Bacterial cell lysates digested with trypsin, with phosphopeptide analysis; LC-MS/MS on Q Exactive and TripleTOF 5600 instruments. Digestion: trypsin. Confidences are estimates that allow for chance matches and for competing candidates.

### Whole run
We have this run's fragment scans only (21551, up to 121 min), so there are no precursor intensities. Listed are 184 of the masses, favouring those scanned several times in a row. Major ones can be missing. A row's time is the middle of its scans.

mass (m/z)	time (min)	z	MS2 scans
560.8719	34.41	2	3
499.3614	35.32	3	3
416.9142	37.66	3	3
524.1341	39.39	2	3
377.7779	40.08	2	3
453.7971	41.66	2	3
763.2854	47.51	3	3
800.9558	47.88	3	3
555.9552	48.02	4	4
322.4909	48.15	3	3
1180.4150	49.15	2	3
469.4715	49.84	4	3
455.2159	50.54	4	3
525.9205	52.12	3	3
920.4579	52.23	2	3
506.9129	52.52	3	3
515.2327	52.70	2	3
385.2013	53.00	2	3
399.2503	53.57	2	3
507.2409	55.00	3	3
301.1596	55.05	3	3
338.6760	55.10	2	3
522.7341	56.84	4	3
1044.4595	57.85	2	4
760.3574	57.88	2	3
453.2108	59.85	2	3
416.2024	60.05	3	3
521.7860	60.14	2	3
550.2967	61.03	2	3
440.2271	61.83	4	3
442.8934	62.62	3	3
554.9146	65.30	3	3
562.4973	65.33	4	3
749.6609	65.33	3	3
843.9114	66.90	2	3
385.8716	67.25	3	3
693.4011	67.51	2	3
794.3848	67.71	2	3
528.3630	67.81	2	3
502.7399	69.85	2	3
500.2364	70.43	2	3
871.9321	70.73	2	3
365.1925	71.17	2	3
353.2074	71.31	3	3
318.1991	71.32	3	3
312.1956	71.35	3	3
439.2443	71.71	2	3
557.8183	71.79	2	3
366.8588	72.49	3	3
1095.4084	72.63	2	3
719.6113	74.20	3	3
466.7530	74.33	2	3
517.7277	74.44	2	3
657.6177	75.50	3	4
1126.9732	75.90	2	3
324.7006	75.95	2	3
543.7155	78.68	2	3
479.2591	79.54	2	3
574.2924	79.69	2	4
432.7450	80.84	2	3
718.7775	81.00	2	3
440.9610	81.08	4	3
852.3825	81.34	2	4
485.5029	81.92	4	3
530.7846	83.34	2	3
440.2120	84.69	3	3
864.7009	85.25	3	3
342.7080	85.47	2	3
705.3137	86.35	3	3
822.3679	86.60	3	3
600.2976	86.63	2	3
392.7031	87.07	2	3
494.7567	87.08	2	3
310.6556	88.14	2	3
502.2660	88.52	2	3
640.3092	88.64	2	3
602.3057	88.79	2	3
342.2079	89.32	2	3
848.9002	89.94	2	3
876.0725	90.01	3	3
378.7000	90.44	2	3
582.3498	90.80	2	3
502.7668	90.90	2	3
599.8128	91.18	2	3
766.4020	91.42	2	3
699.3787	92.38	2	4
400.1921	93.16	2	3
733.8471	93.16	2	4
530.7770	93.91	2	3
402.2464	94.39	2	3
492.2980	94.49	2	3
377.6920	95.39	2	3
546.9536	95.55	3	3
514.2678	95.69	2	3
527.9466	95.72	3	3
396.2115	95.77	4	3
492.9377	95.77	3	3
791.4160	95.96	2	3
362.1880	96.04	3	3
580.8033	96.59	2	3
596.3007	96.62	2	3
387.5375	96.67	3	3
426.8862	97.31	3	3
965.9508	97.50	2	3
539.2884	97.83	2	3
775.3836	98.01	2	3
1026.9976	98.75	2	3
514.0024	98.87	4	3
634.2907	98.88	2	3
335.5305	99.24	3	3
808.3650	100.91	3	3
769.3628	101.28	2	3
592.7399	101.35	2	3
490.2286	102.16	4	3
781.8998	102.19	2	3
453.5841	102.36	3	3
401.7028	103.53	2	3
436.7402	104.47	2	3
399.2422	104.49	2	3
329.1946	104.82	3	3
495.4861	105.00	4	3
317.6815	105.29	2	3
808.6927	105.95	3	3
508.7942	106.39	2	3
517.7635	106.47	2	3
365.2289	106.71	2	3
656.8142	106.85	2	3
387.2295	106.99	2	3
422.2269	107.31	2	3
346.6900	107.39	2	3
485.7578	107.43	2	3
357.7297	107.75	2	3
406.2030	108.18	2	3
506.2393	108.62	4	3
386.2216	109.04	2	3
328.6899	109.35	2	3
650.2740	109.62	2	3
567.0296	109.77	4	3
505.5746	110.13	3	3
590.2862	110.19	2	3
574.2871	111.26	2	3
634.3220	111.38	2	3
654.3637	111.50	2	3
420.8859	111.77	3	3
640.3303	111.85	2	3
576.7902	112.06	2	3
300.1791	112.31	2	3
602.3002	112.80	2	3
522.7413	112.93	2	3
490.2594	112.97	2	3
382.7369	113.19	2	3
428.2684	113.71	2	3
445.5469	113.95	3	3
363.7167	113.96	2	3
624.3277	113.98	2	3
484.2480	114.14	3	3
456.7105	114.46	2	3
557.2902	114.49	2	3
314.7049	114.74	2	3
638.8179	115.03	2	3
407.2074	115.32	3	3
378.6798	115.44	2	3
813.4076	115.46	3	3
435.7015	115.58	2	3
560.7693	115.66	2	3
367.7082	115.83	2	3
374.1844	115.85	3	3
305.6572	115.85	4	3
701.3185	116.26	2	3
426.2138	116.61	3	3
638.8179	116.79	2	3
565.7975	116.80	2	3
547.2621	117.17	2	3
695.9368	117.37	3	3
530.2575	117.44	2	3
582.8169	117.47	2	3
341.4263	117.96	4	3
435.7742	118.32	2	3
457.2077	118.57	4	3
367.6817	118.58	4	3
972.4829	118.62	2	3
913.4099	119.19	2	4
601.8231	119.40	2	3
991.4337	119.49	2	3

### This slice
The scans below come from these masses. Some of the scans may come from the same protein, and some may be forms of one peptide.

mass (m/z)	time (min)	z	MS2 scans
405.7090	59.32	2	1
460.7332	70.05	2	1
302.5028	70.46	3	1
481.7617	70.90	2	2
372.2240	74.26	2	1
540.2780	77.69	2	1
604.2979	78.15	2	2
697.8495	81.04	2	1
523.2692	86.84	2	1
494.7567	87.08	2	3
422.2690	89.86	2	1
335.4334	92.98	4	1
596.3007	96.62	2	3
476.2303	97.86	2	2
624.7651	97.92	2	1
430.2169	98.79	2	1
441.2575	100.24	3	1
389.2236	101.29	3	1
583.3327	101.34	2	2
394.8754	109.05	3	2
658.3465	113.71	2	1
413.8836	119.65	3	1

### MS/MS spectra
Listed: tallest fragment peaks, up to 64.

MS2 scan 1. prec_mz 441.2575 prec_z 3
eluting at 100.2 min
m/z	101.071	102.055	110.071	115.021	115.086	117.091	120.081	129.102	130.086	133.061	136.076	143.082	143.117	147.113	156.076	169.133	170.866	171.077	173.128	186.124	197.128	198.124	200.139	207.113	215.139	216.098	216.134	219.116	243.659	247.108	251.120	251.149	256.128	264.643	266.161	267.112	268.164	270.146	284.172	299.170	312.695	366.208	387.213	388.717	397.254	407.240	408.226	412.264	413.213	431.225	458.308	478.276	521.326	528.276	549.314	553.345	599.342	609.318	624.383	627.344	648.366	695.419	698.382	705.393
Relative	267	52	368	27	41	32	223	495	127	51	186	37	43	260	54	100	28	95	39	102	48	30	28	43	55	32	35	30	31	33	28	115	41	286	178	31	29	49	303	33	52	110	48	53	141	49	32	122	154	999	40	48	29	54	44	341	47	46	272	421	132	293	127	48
Peak identities:
147.113  y1 +K
284.172  y2 +H
397.254  y3 +I
553.345  y5 +GV
624.383  y6 +A
312.695  y6^2+
695.419  y7 +A
186.124  b2 +KG
431.225  b5 +SSA
528.276  b6 +P
264.643  b6^2+
627.344  b7 +V
698.382  b8 +A
129.102  y1-H2O
130.086  y1-NH3
266.161  y2-H2O
256.128  b3-NH3
413.213  b5-H2O
207.113  b5-H2O^2+
115.086  internal AA-CO
143.082  internal AA
169.133  internal PV-CO
197.128  internal PV
251.149  internal IH
268.164  internal APV
299.170  internal VAAG
407.240  internal GVIH
110.071  imm. H
Likeliest peptide: KGSSAPVAAGVIHK
Estimated confidence: 0.99
Protein: Ribosome-binding ATPase YchF (ychF, A0A1Q9J8R5)

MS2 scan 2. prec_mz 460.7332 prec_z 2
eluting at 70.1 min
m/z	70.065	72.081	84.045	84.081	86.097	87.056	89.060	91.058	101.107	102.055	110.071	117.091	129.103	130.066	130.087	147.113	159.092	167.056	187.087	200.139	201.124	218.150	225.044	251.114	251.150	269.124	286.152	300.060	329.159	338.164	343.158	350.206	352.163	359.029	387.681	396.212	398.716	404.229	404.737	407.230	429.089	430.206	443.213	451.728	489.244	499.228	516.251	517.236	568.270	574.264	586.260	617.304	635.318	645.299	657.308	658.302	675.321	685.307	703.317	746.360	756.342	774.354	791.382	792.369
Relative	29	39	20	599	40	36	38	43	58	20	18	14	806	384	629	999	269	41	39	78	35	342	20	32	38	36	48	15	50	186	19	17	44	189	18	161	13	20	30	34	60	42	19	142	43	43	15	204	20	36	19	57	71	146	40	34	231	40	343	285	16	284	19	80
Peak identities:
147.113  y1 +K
218.150  y2 +A
404.229  y3 +W
635.318  y6 +GSS
396.212  y7^2+ +R
286.152  b2 +ER
430.206  b4 +GS
517.236  b5 +S
703.317  b6 +W
352.163  b6^2+
774.354  b7 +A
387.681  b7^2+
129.103  y1-H2O
130.087  y1-NH3
200.139  y2-H2O
201.124  y2-NH3
617.304  y6-H2O
269.124  b2-NH3
499.228  b5-H2O
685.307  b6-H2O
343.158  b6-H2O^2+
756.342  b7-H2O
102.055  a1
489.244  a5
675.321  a6
746.360  a7
451.728  precursor-H2O^2+
84.045  imm. E-H2O
84.081  imm. K-NH3
101.107  imm. K
159.092  imm. W
Likeliest peptide: ERGSSWAK
Estimated confidence: 0.99
Protein: DNA primase small subunit domain protein (NCTC13094_00476, A0A377RL45)

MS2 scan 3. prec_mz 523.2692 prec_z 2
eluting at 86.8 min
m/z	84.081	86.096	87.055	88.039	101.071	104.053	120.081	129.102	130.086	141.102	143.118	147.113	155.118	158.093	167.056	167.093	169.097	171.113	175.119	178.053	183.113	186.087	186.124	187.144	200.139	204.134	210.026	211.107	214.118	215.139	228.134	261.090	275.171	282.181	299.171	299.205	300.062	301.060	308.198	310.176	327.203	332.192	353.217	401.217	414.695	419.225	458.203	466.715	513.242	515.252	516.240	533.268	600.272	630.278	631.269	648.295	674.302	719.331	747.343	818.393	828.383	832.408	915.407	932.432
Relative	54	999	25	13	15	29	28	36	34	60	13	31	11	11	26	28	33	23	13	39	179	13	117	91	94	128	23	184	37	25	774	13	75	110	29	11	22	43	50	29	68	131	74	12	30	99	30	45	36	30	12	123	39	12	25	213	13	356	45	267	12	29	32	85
Peak identities: no assignments
Likeliest peptide: unknown

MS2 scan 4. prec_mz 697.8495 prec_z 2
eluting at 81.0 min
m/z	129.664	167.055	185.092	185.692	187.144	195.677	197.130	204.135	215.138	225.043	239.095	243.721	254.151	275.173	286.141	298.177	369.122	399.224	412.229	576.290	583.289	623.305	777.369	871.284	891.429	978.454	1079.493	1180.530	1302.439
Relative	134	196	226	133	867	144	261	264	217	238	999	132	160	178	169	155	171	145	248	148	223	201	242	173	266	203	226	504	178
Peak identities: no assignments
Likeliest peptide: no reliable match

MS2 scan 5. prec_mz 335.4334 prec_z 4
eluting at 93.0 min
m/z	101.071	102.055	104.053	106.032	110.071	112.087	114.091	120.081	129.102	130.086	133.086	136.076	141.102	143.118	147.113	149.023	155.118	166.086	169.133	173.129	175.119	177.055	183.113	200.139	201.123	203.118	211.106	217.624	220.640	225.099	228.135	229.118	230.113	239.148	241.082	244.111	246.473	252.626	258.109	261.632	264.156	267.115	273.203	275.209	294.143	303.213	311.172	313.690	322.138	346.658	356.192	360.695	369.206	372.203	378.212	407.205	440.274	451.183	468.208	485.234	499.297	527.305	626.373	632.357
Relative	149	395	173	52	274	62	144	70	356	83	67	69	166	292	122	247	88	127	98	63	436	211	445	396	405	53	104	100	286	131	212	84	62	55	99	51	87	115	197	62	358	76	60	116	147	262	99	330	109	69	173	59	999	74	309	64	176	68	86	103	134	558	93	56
Peak identities:
175.119  y1 +R
303.213  y2 +K
440.274  y3 +H
220.640  y3^2+
527.305  y4 +S
264.156  y4^2+
626.373  y5 +V
313.690  y5^2+
378.212  y6^2+ +E
228.135  b2 +NI
356.192  b3 +Q
485.234  b4 +E
369.206  y6-H2O^2+
211.106  b2-NH3
468.208  b4-NH3
200.139  a2
201.123  internal EV-CO
225.099  internal SH
229.118  internal EV
230.113  internal QE-CO
258.109  internal QE
101.071  imm. Q
102.055  imm. E
110.071  imm. H
112.087  imm. R-NH3
Likeliest peptide: NIQEVEVSHKR
Estimated confidence: 0.99
Protein: a variant or close relative of Phosphoglycerate kinase (pgk, Q9ZJP1)

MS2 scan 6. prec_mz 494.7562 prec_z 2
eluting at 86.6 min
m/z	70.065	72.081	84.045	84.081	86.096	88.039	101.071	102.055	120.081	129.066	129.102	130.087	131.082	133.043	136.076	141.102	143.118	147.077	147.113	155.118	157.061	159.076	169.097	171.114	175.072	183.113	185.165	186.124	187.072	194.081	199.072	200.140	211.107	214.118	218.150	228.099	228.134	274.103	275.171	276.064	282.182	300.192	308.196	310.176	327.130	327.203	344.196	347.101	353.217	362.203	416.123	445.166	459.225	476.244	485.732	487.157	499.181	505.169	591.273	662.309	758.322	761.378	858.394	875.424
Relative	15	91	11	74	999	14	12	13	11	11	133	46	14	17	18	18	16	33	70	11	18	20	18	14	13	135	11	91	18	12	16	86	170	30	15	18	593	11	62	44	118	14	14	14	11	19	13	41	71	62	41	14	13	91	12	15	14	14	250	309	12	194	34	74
Peak identities:
147.113  y1 +K
218.150  y2 +A
275.171  y3 +G
362.203  y4 +S
476.244  y5 +N
591.273  y6 +D
662.309  y7 +A
761.378  y8 +V
875.424  y9 +N
228.134  b2 +LN
327.203  b3 +V
129.102  y1-H2O
130.087  y1-NH3
344.196  y4-H2O
858.394  y9-NH3
211.107  b2-NH3
310.176  b3-NH3
200.140  a2
101.071  internal GA-CO
129.066  internal GA
143.118  internal VA-CO
159.076  internal AD-CO
171.114  internal VA
186.124  internal NV-CO
187.072  internal AD
214.118  internal NV
72.081  imm. V
84.081  imm. K-NH3
86.096  imm. L/I
88.039  imm. D
Likeliest peptide: LNVADNSGAK
Estimated confidence: 0.99
Protein: Large ribosomal subunit protein uL14 (rplN, P56039)

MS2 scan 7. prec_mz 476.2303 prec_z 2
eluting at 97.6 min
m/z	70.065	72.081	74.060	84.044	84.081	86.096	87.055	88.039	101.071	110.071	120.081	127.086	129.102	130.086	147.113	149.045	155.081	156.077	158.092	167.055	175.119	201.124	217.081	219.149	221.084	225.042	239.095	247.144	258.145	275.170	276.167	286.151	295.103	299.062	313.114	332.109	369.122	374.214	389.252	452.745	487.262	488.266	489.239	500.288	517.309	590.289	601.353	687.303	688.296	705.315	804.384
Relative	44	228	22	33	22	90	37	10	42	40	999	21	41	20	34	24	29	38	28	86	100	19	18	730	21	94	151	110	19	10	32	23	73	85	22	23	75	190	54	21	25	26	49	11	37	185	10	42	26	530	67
Peak identities:
175.119  y1 +R
374.214  y3 +AQ
489.239  y4 +D
590.289  y5 +T
705.315  y6 +D
804.384  y7 +V
247.144  b2 +FV
158.092  y1-NH3
286.151  y2-NH3
687.303  y6-H2O
219.149  a2
217.081  internal DT
332.109  internal DTD
72.081  imm. V
74.060  imm. T
84.044  imm. Q-NH3
88.039  imm. D
101.071  imm. Q
120.081  imm. F
Likeliest peptide: FVDTDAQR
Estimated confidence: 0.99
Protein: a variant or close relative of Trigger factor (tig, P56420)

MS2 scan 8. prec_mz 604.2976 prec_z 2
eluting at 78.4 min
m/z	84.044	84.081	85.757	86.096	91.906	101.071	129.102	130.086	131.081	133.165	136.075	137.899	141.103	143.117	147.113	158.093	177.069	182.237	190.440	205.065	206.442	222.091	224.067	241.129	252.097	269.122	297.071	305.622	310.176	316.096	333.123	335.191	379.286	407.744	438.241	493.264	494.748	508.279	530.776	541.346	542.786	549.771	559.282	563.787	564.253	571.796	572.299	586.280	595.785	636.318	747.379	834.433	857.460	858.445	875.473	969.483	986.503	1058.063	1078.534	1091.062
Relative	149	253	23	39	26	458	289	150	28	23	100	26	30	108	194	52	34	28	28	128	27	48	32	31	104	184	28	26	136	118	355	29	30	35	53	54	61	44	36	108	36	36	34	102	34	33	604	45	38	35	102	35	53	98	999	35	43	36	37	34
Peak identities:
147.113  y1 +K
310.176  y2 +Y
508.279  y4 +PT
875.473  y7 +PNR
438.241  y7^2+
530.776  y9^2+ +GQ
205.065  b2 +M[Oxidation]G
333.123  b3 +Q
129.102  y1-H2O
130.086  y1-NH3
857.460  y7-H2O
858.445  y7-NH3
986.503  y8-NH3
493.264  y8-H2O^2+
269.122  b3-CH4SO
316.096  b3-NH3
636.318  b6-CH4SO
177.069  a2
572.299  precursor-CH4SO^2+
595.785  precursor-NH3^2+
84.044  imm. Q-NH3
84.081  imm. K-NH3
101.071  imm. Q
136.075  imm. Y
Likeliest peptide: M[Oxidation]GQPNRPTYK
Estimated confidence: 0.99
Protein: a variant or close relative of NAD(P)/FAD-dependent oxidoreductase (RGC53_06330, A0AAW8XE08)

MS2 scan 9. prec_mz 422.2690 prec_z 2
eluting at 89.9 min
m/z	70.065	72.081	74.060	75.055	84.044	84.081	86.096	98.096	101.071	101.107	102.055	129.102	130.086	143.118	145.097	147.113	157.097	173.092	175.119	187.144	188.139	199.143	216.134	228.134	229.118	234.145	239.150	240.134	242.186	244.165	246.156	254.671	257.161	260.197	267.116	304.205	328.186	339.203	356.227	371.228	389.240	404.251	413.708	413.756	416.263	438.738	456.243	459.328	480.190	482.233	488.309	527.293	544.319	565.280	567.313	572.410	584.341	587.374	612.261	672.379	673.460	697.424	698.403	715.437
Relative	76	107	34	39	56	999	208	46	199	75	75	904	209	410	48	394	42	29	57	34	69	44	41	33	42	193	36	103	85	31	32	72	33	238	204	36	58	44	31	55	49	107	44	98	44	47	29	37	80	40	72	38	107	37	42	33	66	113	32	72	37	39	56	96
Peak identities:
147.113  y1 +K
260.197  y2 +L
389.240  y3 +E
488.309  y4 +V
587.374  y5 +V
715.437  y6 +Q
257.161  b2 +KQ
356.227  b3 +V
584.341  b5 +VE
697.424  b6 +L
129.102  y1-H2O
130.086  y1-NH3
242.186  y2-H2O
371.228  y3-H2O
698.403  y6-NH3
239.150  b2-H2O
240.134  b2-NH3
339.203  b3-NH3
567.313  b5-NH3
101.107  a1
413.756  precursor-NH3^2+
328.186  internal VVE
456.243  internal QVVE
72.081  imm. V
84.044  imm. E-H2O
84.081  imm. K-NH3
86.096  imm. L/I
101.071  imm. Q
102.055  imm. E
Likeliest peptide: KQVVELK
Estimated confidence: 0.99
Protein: NAD(P)/FAD-dependent oxidoreductase (RGC53_06330, A0AAW8XE08)

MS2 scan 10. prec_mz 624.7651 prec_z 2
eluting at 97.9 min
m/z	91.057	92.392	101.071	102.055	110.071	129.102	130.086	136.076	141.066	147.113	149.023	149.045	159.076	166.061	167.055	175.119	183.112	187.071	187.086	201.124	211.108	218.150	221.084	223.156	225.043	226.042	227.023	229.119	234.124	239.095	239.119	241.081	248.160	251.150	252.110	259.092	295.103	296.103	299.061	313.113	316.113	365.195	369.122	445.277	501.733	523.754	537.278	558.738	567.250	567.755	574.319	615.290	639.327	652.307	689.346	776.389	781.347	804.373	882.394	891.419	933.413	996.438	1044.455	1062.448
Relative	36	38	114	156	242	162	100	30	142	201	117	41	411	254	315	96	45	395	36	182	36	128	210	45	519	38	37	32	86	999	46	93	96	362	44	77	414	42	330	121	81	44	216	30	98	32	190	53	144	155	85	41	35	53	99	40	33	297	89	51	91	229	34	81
Peak identities:
147.113  y1 +K
218.150  y2 +A
445.277  y4 +NL
574.319  y5 +E
689.346  y6 +D
804.373  y7 +N[Deamidated]
933.413  y8 +E
1062.448  y9 +E
187.071  b2 +GE
316.113  b3 +E
129.102  y1-H2O
130.086  y1-NH3
201.124  y2-NH3
1044.455  y9-H2O
159.076  a2
102.055  imm. E
Likeliest peptide: GEEEN[Deamidated]DENLAK
Estimated confidence: 0.99
Protein: Phosphoglycerate kinase (pgk, Q9ZJP1)

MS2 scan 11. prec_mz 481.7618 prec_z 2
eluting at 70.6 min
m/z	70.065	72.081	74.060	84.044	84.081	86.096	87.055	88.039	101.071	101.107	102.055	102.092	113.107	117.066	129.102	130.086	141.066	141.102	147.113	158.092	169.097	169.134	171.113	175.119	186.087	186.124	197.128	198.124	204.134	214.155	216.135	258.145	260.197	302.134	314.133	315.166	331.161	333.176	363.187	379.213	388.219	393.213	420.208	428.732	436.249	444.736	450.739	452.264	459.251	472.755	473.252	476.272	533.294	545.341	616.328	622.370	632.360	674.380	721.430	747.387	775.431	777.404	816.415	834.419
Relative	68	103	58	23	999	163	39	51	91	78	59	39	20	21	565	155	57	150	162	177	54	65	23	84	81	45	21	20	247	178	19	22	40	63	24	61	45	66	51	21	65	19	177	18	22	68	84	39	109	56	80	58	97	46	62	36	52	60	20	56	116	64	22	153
Peak identities:
147.113  y1 +K
333.176  y2 +E[Carbamidomethyl]
420.208  y3 +S
533.294  y4 +L
632.360  y5 +V
747.387  y6 +D
834.419  y7 +S
216.135  b2 +KS
331.161  b3 +D
816.415  b7
129.102  y1-H2O
130.086  y1-NH3
315.166  y2-H2O
258.145  y4-H2O^2+
198.124  b2-H2O
314.133  b3-NH3
101.107  a1
472.755  precursor-H2O^2+
473.252  precursor-NH3^2+
302.134  internal SDV
72.081  imm. V
84.081  imm. K-NH3
86.096  imm. L/I
88.039  imm. D
Likeliest peptide: KSDVLSE[Carbamidomethyl]K
Estimated confidence: 0.70
Protein: Biopolymer transport protein ExbB (exbB, O25897), if the peptide is right

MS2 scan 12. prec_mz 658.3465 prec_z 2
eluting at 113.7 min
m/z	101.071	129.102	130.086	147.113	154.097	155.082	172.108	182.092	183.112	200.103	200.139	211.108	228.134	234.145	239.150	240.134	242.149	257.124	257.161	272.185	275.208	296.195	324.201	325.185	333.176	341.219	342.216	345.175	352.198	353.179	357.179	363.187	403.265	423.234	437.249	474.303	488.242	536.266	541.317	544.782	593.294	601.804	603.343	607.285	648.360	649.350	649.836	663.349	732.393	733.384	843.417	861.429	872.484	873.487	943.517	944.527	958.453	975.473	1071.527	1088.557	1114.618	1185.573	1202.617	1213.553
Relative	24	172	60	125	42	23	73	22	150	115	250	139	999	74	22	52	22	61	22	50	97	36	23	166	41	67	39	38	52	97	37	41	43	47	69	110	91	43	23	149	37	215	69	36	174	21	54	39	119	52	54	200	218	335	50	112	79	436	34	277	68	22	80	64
Peak identities:
147.113  y1 +K
275.208  y2 +K
403.265  y3 +Q
474.303  y4 +A
603.343  y5 +E
732.393  y6 +E
861.429  y7 +E
975.473  y8 +N
488.242  y8^2+
1088.557  y9 +I
544.782  y9^2+
601.804  y10^2+ +N
228.134  b2 +IN
341.219  b3 +I
129.102  y1-H2O
130.086  y1-NH3
843.417  y7-H2O
958.453  y8-NH3
1071.527  y9-NH3
536.266  y9-NH3^2+
1185.573  y10-NH3
593.294  y10-NH3^2+
211.108  b2-NH3
437.249  b4-H2O
200.139  a2
649.836  precursor-NH3^2+
257.161  internal QK
357.179  internal INE
101.071  imm. Q
Likeliest peptide: ININEEEAQKK
Estimated confidence: 0.99
Protein: a variant or close relative of Aspartate--tRNA(Asp/Asn) ligase (aspS, A0AAE7P6W5)
Probable co-eluting peptide: QAGLAPLNSKGEK (2+), giving b2 200.103, b3 257.124, y3 333.176, y8 872.484, y9 943.517

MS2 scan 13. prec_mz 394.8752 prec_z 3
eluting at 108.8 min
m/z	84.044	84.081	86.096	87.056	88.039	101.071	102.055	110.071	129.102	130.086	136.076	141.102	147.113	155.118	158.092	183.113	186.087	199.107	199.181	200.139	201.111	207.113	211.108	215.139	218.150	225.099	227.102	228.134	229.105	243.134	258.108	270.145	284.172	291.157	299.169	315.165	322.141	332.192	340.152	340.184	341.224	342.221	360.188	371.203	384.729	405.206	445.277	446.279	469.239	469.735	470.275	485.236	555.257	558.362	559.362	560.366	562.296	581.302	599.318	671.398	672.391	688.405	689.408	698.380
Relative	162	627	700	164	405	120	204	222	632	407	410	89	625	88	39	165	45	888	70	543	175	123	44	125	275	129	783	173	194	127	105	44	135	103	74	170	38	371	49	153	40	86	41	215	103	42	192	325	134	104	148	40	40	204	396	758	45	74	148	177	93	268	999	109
Compared with scan 5, the neutral mass is about 156.10 Da lighter. The peaks in common include scan 5's b2 and b4. Shifted by that mass: that scan's y2 to 147.113 (y1 here), y3 to 284.172 (y2 here), y4 to 371.203 (y3 here), y5 to 470.275 (y4 here).
Peak identities:
147.113  y1 +K
284.172  y2 +H
371.203  y3 +S
470.275  y4 +V
599.318  y5 +E
698.380  y6 +V
228.134  b2 +NI
485.236  b4 +QE
129.102  y1-H2O
130.086  y1-NH3
581.302  y5-H2O
291.157  y5-H2O^2+
405.206  y7-H2O^2+
469.239  y8-H2O^2+
469.735  y8-NH3^2+
211.108  b2-NH3
87.056  a1
200.139  a2
84.044  imm. E-H2O
84.081  imm. K-NH3
86.096  imm. L/I
101.071  imm. Q
102.055  imm. E
110.071  imm. H
Likeliest peptide: NIQEVEVSHK
Estimated confidence: 0.99
Protein: a variant or close relative of Phosphoglycerate kinase (pgk, Q9ZJP1)

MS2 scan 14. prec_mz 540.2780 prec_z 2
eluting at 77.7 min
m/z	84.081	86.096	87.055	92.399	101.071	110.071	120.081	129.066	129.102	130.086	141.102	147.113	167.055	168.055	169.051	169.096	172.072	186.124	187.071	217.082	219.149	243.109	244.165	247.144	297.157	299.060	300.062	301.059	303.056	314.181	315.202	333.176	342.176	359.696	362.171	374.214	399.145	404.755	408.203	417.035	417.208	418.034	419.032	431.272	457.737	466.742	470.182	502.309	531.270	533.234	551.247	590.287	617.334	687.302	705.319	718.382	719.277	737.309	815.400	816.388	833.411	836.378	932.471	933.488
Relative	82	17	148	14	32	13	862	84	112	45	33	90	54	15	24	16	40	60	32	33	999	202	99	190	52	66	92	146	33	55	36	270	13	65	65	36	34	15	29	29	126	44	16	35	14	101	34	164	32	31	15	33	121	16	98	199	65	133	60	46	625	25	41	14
Relative to scan 7, the neutral mass is about 128.10 Da heavier. Shared peaks include scan 7's b2. Moved by the same mass: that scan's y3 to 502.309 (y4 here), y4 to 617.334 (y5 here), y5 to 718.382 (y6 here), y6 to 833.411 (y7 here), y7 to 932.471 (y8 here).
Peak identities:
147.113  y1 +K
431.272  y3 +QR
502.309  y4 +A
617.334  y5 +D
718.382  y6 +T
359.696  y6^2+
833.411  y7 +D
417.208  y7^2+
932.471  y8 +V
466.742  y8^2+
247.144  b2 +FV
362.171  b3 +D
129.102  y1-H2O
130.086  y1-NH3
815.400  y7-H2O
816.388  y7-NH3
408.203  y7-H2O^2+
457.737  y8-H2O^2+
219.149  a2
531.270  precursor-H2O^2+
187.071  internal DA
217.082  internal DT
84.081  imm. K-NH3
101.071  imm. Q
120.081  imm. F
Likeliest peptide: FVDTDAQRK
Estimated confidence: 0.99
Protein: a variant or close relative of Trigger factor (tig, P56420)

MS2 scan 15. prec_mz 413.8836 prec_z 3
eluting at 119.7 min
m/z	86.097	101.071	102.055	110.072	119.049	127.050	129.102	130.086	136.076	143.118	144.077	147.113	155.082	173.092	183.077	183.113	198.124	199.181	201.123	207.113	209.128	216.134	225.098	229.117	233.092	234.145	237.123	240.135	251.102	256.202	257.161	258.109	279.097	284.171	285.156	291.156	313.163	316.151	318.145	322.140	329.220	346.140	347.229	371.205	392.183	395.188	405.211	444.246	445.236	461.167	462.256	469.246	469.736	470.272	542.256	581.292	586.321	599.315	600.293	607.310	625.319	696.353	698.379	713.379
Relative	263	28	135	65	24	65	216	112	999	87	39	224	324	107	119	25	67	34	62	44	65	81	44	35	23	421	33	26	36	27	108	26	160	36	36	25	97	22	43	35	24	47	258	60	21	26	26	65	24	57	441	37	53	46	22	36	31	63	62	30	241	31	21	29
Against scan 13, this peptide measures about 57.03 Da heavier. Shared peaks include that scan's y1, y2, y3, y4, y5 and y6. Moved by the same mass: scan 13's b2 to 285.156, b4 to 542.256.
Peak identities:
147.113  y1 +K
284.171  y2 +H
371.205  y3 +S
470.272  y4 +V
599.315  y5 +E
698.379  y6 +V
285.156  b2 +[Carbamidomethyl]-NI
542.256  b4 +QE
129.102  y1-H2O
130.086  y1-NH3
291.156  y5-H2O^2+
405.211  y7-H2O^2+
469.736  y8-NH3^2+
144.077  a1
257.161  a2
316.151  internal EVS
86.097  imm. L/I
101.071  imm. Q
102.055  imm. E
110.072  imm. H
Likeliest peptide: [Carbamidomethyl]-NIQEVEVSHK
Estimated confidence: 0.70
Protein: a variant or close relative of Phosphoglycerate kinase (pgk, Q9ZJP1), if the peptide is right

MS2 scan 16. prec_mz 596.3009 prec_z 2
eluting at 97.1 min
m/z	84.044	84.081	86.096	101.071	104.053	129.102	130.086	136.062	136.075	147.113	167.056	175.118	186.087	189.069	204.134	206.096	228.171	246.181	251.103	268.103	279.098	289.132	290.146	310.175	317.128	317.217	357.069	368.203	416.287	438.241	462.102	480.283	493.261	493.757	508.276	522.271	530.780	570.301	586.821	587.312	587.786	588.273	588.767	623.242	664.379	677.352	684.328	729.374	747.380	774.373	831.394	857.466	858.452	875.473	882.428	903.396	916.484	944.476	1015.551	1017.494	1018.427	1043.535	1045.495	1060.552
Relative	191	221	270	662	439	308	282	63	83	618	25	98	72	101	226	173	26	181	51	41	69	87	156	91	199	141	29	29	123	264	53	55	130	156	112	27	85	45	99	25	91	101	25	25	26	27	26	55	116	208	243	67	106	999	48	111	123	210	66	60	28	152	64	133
Relative to scan 8, this peptide measures about 15.99 Da lighter. Shared peaks include that scan's y1, y2, y4, y7, y7^2+ and y9^2+. Shifted by that mass: scan 8's b2 to 189.069, b3 to 317.128.
Peak identities:
147.113  y1 +K
310.175  y2 +Y
508.276  y4 +PT
664.379  y5 +R
875.473  y7 +PN
438.241  y7^2+
1060.552  y9 +GQ
530.780  y9^2+
189.069  b2 +MG
317.128  b3 +Q
684.328  b6 +PNR
882.428  b8 +PT
1045.495  b9 +Y
129.102  y1-H2O
130.086  y1-NH3
857.466  y7-H2O
858.452  y7-NH3
493.261  y8-H2O^2+
493.757  y8-NH3^2+
1043.535  y9-NH3
522.271  y9-NH3^2+
289.132  a3
1017.494  a9
587.786  precursor-NH3^2+
186.087  internal GQ
368.203  internal PNR
84.044  imm. Q-NH3
84.081  imm. K-NH3
101.071  imm. Q
104.053  imm. M
136.075  imm. Y
Likeliest peptide: MGQPNRPTYK
Estimated confidence: 0.99
Protein: a variant or close relative of NAD(P)/FAD-dependent oxidoreductase (RGC53_06330, A0AAW8XE08)

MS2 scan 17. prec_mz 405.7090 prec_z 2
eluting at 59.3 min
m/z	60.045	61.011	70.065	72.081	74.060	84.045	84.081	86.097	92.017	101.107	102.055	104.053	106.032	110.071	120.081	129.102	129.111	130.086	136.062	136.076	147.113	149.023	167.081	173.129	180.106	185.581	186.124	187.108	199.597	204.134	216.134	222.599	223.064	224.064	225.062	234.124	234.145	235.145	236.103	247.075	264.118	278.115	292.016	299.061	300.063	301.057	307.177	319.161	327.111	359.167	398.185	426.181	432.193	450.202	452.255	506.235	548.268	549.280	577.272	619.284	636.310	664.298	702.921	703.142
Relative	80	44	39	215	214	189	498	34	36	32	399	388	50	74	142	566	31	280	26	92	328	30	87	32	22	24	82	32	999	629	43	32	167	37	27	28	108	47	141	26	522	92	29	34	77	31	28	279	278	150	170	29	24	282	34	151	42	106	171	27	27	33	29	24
Peak identities: no assignments
Likeliest peptide: none found

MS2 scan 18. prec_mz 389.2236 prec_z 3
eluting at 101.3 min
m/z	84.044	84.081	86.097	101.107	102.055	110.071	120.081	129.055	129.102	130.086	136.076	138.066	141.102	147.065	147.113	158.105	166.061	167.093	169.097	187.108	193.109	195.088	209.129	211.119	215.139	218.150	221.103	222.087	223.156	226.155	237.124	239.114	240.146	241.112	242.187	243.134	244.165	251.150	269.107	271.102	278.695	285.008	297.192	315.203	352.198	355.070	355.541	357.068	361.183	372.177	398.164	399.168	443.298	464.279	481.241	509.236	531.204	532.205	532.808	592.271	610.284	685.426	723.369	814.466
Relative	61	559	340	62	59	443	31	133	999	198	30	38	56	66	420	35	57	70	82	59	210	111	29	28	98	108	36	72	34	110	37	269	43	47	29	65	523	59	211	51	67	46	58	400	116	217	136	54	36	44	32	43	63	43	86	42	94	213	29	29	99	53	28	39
Peak identities:
147.113  y1 +K
218.150  y2 +A
315.203  y3 +P
158.105  y3^2+
443.298  y4 +K
278.695  y5^2+ +L
685.426  y6 +E
814.466  y7 +E
464.279  y8^2+ +L
532.808  y9^2+ +H
355.541  y9^3+
239.114  b2 +TH
352.198  b3 +L
481.241  b4 +E
610.284  b5 +E
723.369  b6 +L
129.102  y1-H2O
130.086  y1-NH3
297.192  y3-H2O
221.103  b2-H2O
592.271  b5-H2O
211.119  a2
372.177  internal LEE
509.236  internal HLEE
84.044  imm. E-H2O
84.081  imm. K-NH3
86.097  imm. L/I
101.107  imm. K
102.055  imm. E
110.071  imm. H
Likeliest peptide: THLEELKPAK
Estimated confidence: 0.99
Protein: Ribosome-binding ATPase YchF (ychF, A0A1Q9J8R5)

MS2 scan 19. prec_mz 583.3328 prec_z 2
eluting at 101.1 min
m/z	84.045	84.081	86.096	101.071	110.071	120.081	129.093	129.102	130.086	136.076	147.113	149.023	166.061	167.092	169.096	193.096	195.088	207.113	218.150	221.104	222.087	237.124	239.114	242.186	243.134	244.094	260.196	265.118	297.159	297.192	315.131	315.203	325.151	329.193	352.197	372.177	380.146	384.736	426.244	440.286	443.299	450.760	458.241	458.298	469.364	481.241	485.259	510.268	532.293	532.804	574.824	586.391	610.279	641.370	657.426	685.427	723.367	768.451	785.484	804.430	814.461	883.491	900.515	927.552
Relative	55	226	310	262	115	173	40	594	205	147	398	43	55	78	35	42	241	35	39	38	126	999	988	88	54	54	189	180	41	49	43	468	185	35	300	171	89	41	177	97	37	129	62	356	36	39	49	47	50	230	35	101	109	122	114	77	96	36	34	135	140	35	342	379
Same neutral mass as scan 18, in a different charge state and at about the same time. Shared peaks include that scan's b6, y1, y2, y3, y4, y6, y7 and y9^2+.
Peak identities:
147.113  y1 +K
218.150  y2 +A
315.203  y3 +P
443.299  y4 +K
685.427  y6 +EL
814.461  y7 +E
927.552  y8 +L
532.804  y9^2+ +H
239.114  b2 +TH
352.197  b3 +L
481.241  b4 +E
610.279  b5 +E
723.367  b6 +L
129.102  y1-H2O
130.086  y1-NH3
297.192  y3-H2O
221.104  b2-H2O
574.824  precursor-NH3^2+
372.177  internal LEE
485.259  internal LEEL
84.045  imm. E-H2O
84.081  imm. K-NH3
86.096  imm. L/I
110.071  imm. H
Likeliest peptide: THLEELKPAK
Estimated confidence: 0.99
Protein: Ribosome-binding ATPase YchF (ychF, A0A1Q9J8R5)

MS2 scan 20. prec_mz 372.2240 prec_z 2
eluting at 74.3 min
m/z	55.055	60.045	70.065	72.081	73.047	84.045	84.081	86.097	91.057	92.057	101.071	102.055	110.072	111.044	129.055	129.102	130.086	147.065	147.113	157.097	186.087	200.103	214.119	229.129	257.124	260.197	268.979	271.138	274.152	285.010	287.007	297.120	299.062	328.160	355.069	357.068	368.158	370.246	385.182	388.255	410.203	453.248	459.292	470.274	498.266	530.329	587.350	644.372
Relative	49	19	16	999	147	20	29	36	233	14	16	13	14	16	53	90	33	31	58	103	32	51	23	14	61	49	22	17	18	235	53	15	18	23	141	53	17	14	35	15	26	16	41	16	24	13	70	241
Peak identities:
147.113  y1 +K
260.197  y2 +I
388.255  y3 +Q
459.292  y4 +A
530.329  y5 +A
587.350  y6 +G
644.372  y7 +G
157.097  b2 +VG
214.119  b3 +G
130.086  y1-NH3
370.246  y3-H2O
129.102  a2
186.087  internal GGA
200.103  internal AQ
257.124  internal GGAA
271.138  internal AAQ
328.160  internal GAAQ
72.081  imm. V
84.045  imm. Q-NH3
84.081  imm. K-NH3
86.097  imm. L/I
101.071  imm. Q
Likeliest peptide: VGGAAQIK
Estimated confidence: 0.99
Protein: ATP synthase subunit alpha (atpA, P55987)

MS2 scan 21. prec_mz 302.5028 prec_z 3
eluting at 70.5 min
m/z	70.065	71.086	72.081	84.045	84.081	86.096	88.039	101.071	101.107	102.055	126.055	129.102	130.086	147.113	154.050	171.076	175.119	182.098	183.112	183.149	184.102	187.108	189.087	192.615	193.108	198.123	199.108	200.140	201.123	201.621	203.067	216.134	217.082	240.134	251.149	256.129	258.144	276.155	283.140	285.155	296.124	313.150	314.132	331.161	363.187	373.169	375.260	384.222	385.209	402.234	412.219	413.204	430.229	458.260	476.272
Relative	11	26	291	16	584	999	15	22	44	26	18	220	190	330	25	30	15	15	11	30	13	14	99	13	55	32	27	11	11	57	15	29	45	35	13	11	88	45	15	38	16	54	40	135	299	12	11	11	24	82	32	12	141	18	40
Peak identities:
147.113  y1 +K
276.155  y2 +E
363.187  y3 +S
182.098  y3^2+
476.272  y4 +L
216.134  b2 +KS
331.161  b3 +D
430.229  b4 +V
129.102  y1-H2O
130.086  y1-NH3
258.144  y2-H2O
458.260  y4-H2O
198.123  b2-H2O
199.108  b2-NH3
313.150  b3-H2O
314.132  b3-NH3
412.219  b4-H2O
413.204  b4-NH3
101.107  a1
402.234  a4
183.112  internal LS-H2O
189.087  internal SE-CO
201.123  internal LS
203.067  internal SD
217.082  internal SE
72.081  imm. V
84.045  imm. E-H2O
84.081  imm. K-NH3
86.096  imm. L/I
88.039  imm. D
102.055  imm. E
Likeliest peptide: KSDVLSEK
Estimated confidence: 0.99
Protein: Biopolymer transport protein ExbB (exbB, O25897)

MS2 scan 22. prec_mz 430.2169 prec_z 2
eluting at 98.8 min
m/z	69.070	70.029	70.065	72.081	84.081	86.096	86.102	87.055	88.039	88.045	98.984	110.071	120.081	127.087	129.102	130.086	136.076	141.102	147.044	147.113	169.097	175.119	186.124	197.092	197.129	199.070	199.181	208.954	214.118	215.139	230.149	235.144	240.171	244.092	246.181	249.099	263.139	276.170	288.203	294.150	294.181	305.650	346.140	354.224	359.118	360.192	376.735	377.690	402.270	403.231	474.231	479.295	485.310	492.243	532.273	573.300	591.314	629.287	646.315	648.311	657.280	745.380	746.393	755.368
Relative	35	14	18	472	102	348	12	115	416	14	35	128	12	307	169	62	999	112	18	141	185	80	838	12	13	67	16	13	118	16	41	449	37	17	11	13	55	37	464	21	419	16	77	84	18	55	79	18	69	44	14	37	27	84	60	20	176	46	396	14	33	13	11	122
Peak identities:
175.119  y1 +R
288.203  y2 +L
403.231  y3 +D
532.273  y4 +E
646.315  y5 +N
745.380  y6 +V
214.118  b2 +NV
629.287  y5-NH3
197.092  b2-NH3
87.055  a1
186.124  a2
359.118  internal NED
72.081  imm. V
86.096  imm. L/I
88.039  imm. D
Likeliest peptide: NVNEDLR
Estimated confidence: 0.99
Protein: Aspartate--tRNA(Asp/Asn) ligase (aspS, A0AAE7P6W5)

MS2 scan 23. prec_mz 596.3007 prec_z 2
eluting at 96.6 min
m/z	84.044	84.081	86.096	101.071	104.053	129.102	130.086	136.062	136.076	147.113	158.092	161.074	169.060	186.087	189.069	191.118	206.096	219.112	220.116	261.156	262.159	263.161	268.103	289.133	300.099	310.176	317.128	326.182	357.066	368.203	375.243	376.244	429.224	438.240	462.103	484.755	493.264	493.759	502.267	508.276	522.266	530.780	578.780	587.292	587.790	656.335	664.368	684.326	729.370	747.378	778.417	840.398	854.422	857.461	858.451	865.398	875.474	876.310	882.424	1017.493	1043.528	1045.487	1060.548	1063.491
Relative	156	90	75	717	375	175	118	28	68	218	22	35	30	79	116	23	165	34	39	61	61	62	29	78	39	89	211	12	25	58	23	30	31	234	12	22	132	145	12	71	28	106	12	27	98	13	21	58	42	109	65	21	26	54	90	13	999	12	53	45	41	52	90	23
The same precursor as scan 16. Shared peaks include scan 16's b9, y1, y2, y4, y7, y7^2+, y9 and y9^2+.
Peak identities:
147.113  y1 +K
310.176  y2 +Y
508.276  y4 +PT
778.417  y6 +NR
875.474  y7 +P
438.240  y7^2+
502.267  y8^2+ +Q
1060.548  y9 +G
530.780  y9^2+
189.069  b2 +MG
317.128  b3 +Q
684.326  b6 +PNR
882.424  b8 +PT
1045.487  b9 +Y
129.102  y1-H2O
130.086  y1-NH3
857.461  y7-H2O
858.451  y7-NH3
493.264  y8-H2O^2+
493.759  y8-NH3^2+
1043.528  y9-NH3
522.266  y9-NH3^2+
300.099  b3-NH3
865.398  b8-NH3
161.074  a2
289.133  a3
1017.493  a9
587.292  precursor-H2O^2+
587.790  precursor-NH3^2+
158.092  internal GQ-CO
186.087  internal GQ
368.203  internal PNR
729.370  internal PNRPTY
84.044  imm. Q-NH3
84.081  imm. K-NH3
101.071  imm. Q
104.053  imm. M
136.076  imm. Y
Likeliest peptide: MGQPNRPTYK
Estimated confidence: 0.99
Protein: a variant or close relative of NAD(P)/FAD-dependent oxidoreductase (RGC53_06330, A0AAW8XE08)

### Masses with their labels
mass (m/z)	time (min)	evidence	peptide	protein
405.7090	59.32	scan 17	no label	-
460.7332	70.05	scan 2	ERGSSWAK	DNA primase small subunit domain protein (A0A377RL45)
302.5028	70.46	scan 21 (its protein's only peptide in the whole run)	KSDVLSEK	exbB (rests on one peptide)
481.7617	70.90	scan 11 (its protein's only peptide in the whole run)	KSDVLSE[Carbamidomethyl]K (uncertain)	exbB, if the peptide is right (rests on one peptide)
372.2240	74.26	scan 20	VGGAAQIK	atpA
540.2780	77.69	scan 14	FVDTDAQRK	a variant or close relative of tig
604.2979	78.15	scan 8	M[Oxidation]GQPNRPTYK	a variant or close relative of NAD(P)/FAD-dependent oxidoreductase (A0AAW8XE08)
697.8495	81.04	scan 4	no label	-
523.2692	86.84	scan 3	no label	-
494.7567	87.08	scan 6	LNVADNSGAK	rplN
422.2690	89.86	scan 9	KQVVELK	NAD(P)/FAD-dependent oxidoreductase (A0AAW8XE08)
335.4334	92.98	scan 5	NIQEVEVSHKR	a variant or close relative of pgk
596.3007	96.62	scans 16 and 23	MGQPNRPTYK	a variant or close relative of NAD(P)/FAD-dependent oxidoreductase (A0AAW8XE08)
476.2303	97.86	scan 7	FVDTDAQR	a variant or close relative of tig
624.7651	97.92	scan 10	GEEEN[Deamidated]DENLAK	pgk
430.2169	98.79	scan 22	NVNEDLR	aspS
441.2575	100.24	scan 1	KGSSAPVAAGVIHK	ychF
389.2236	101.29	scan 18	THLEELKPAK	ychF
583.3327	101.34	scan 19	THLEELKPAK	ychF
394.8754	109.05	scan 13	NIQEVEVSHK	a variant or close relative of pgk
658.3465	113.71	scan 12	ININEEEAQKK	a variant or close relative of aspS
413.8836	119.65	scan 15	[Carbamidomethyl]-NIQEVEVSHK (uncertain)	a variant or close relative of pgk, if the peptide is right

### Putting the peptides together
- Scans 1, 18 and 19: 2 peptides of Ribosome-binding ATPase YchF (ychF, A0A1Q9J8R5). These scans cover residues 170-179 and 300-313 of its 366 residues.
- Scans 5, 10 and 13: 3 peptides of Phosphoglycerate kinase (pgk, Q9ZJP1) or of its close relatives. Scan 15 may belong here too.
- Scans 7 and 14: 2 peptides of Trigger factor (tig, P56420) or of its close relatives.
- Scans 8, 9, 16 and 23: 2 peptides of NAD(P)/FAD-dependent oxidoreductase (RGC53_06330, A0AAW8XE08) or of its close relatives.
- Scans 12 and 22: 2 peptides of Aspartate--tRNA(Asp/Asn) ligase (aspS, A0AAE7P6W5) or of its close relatives.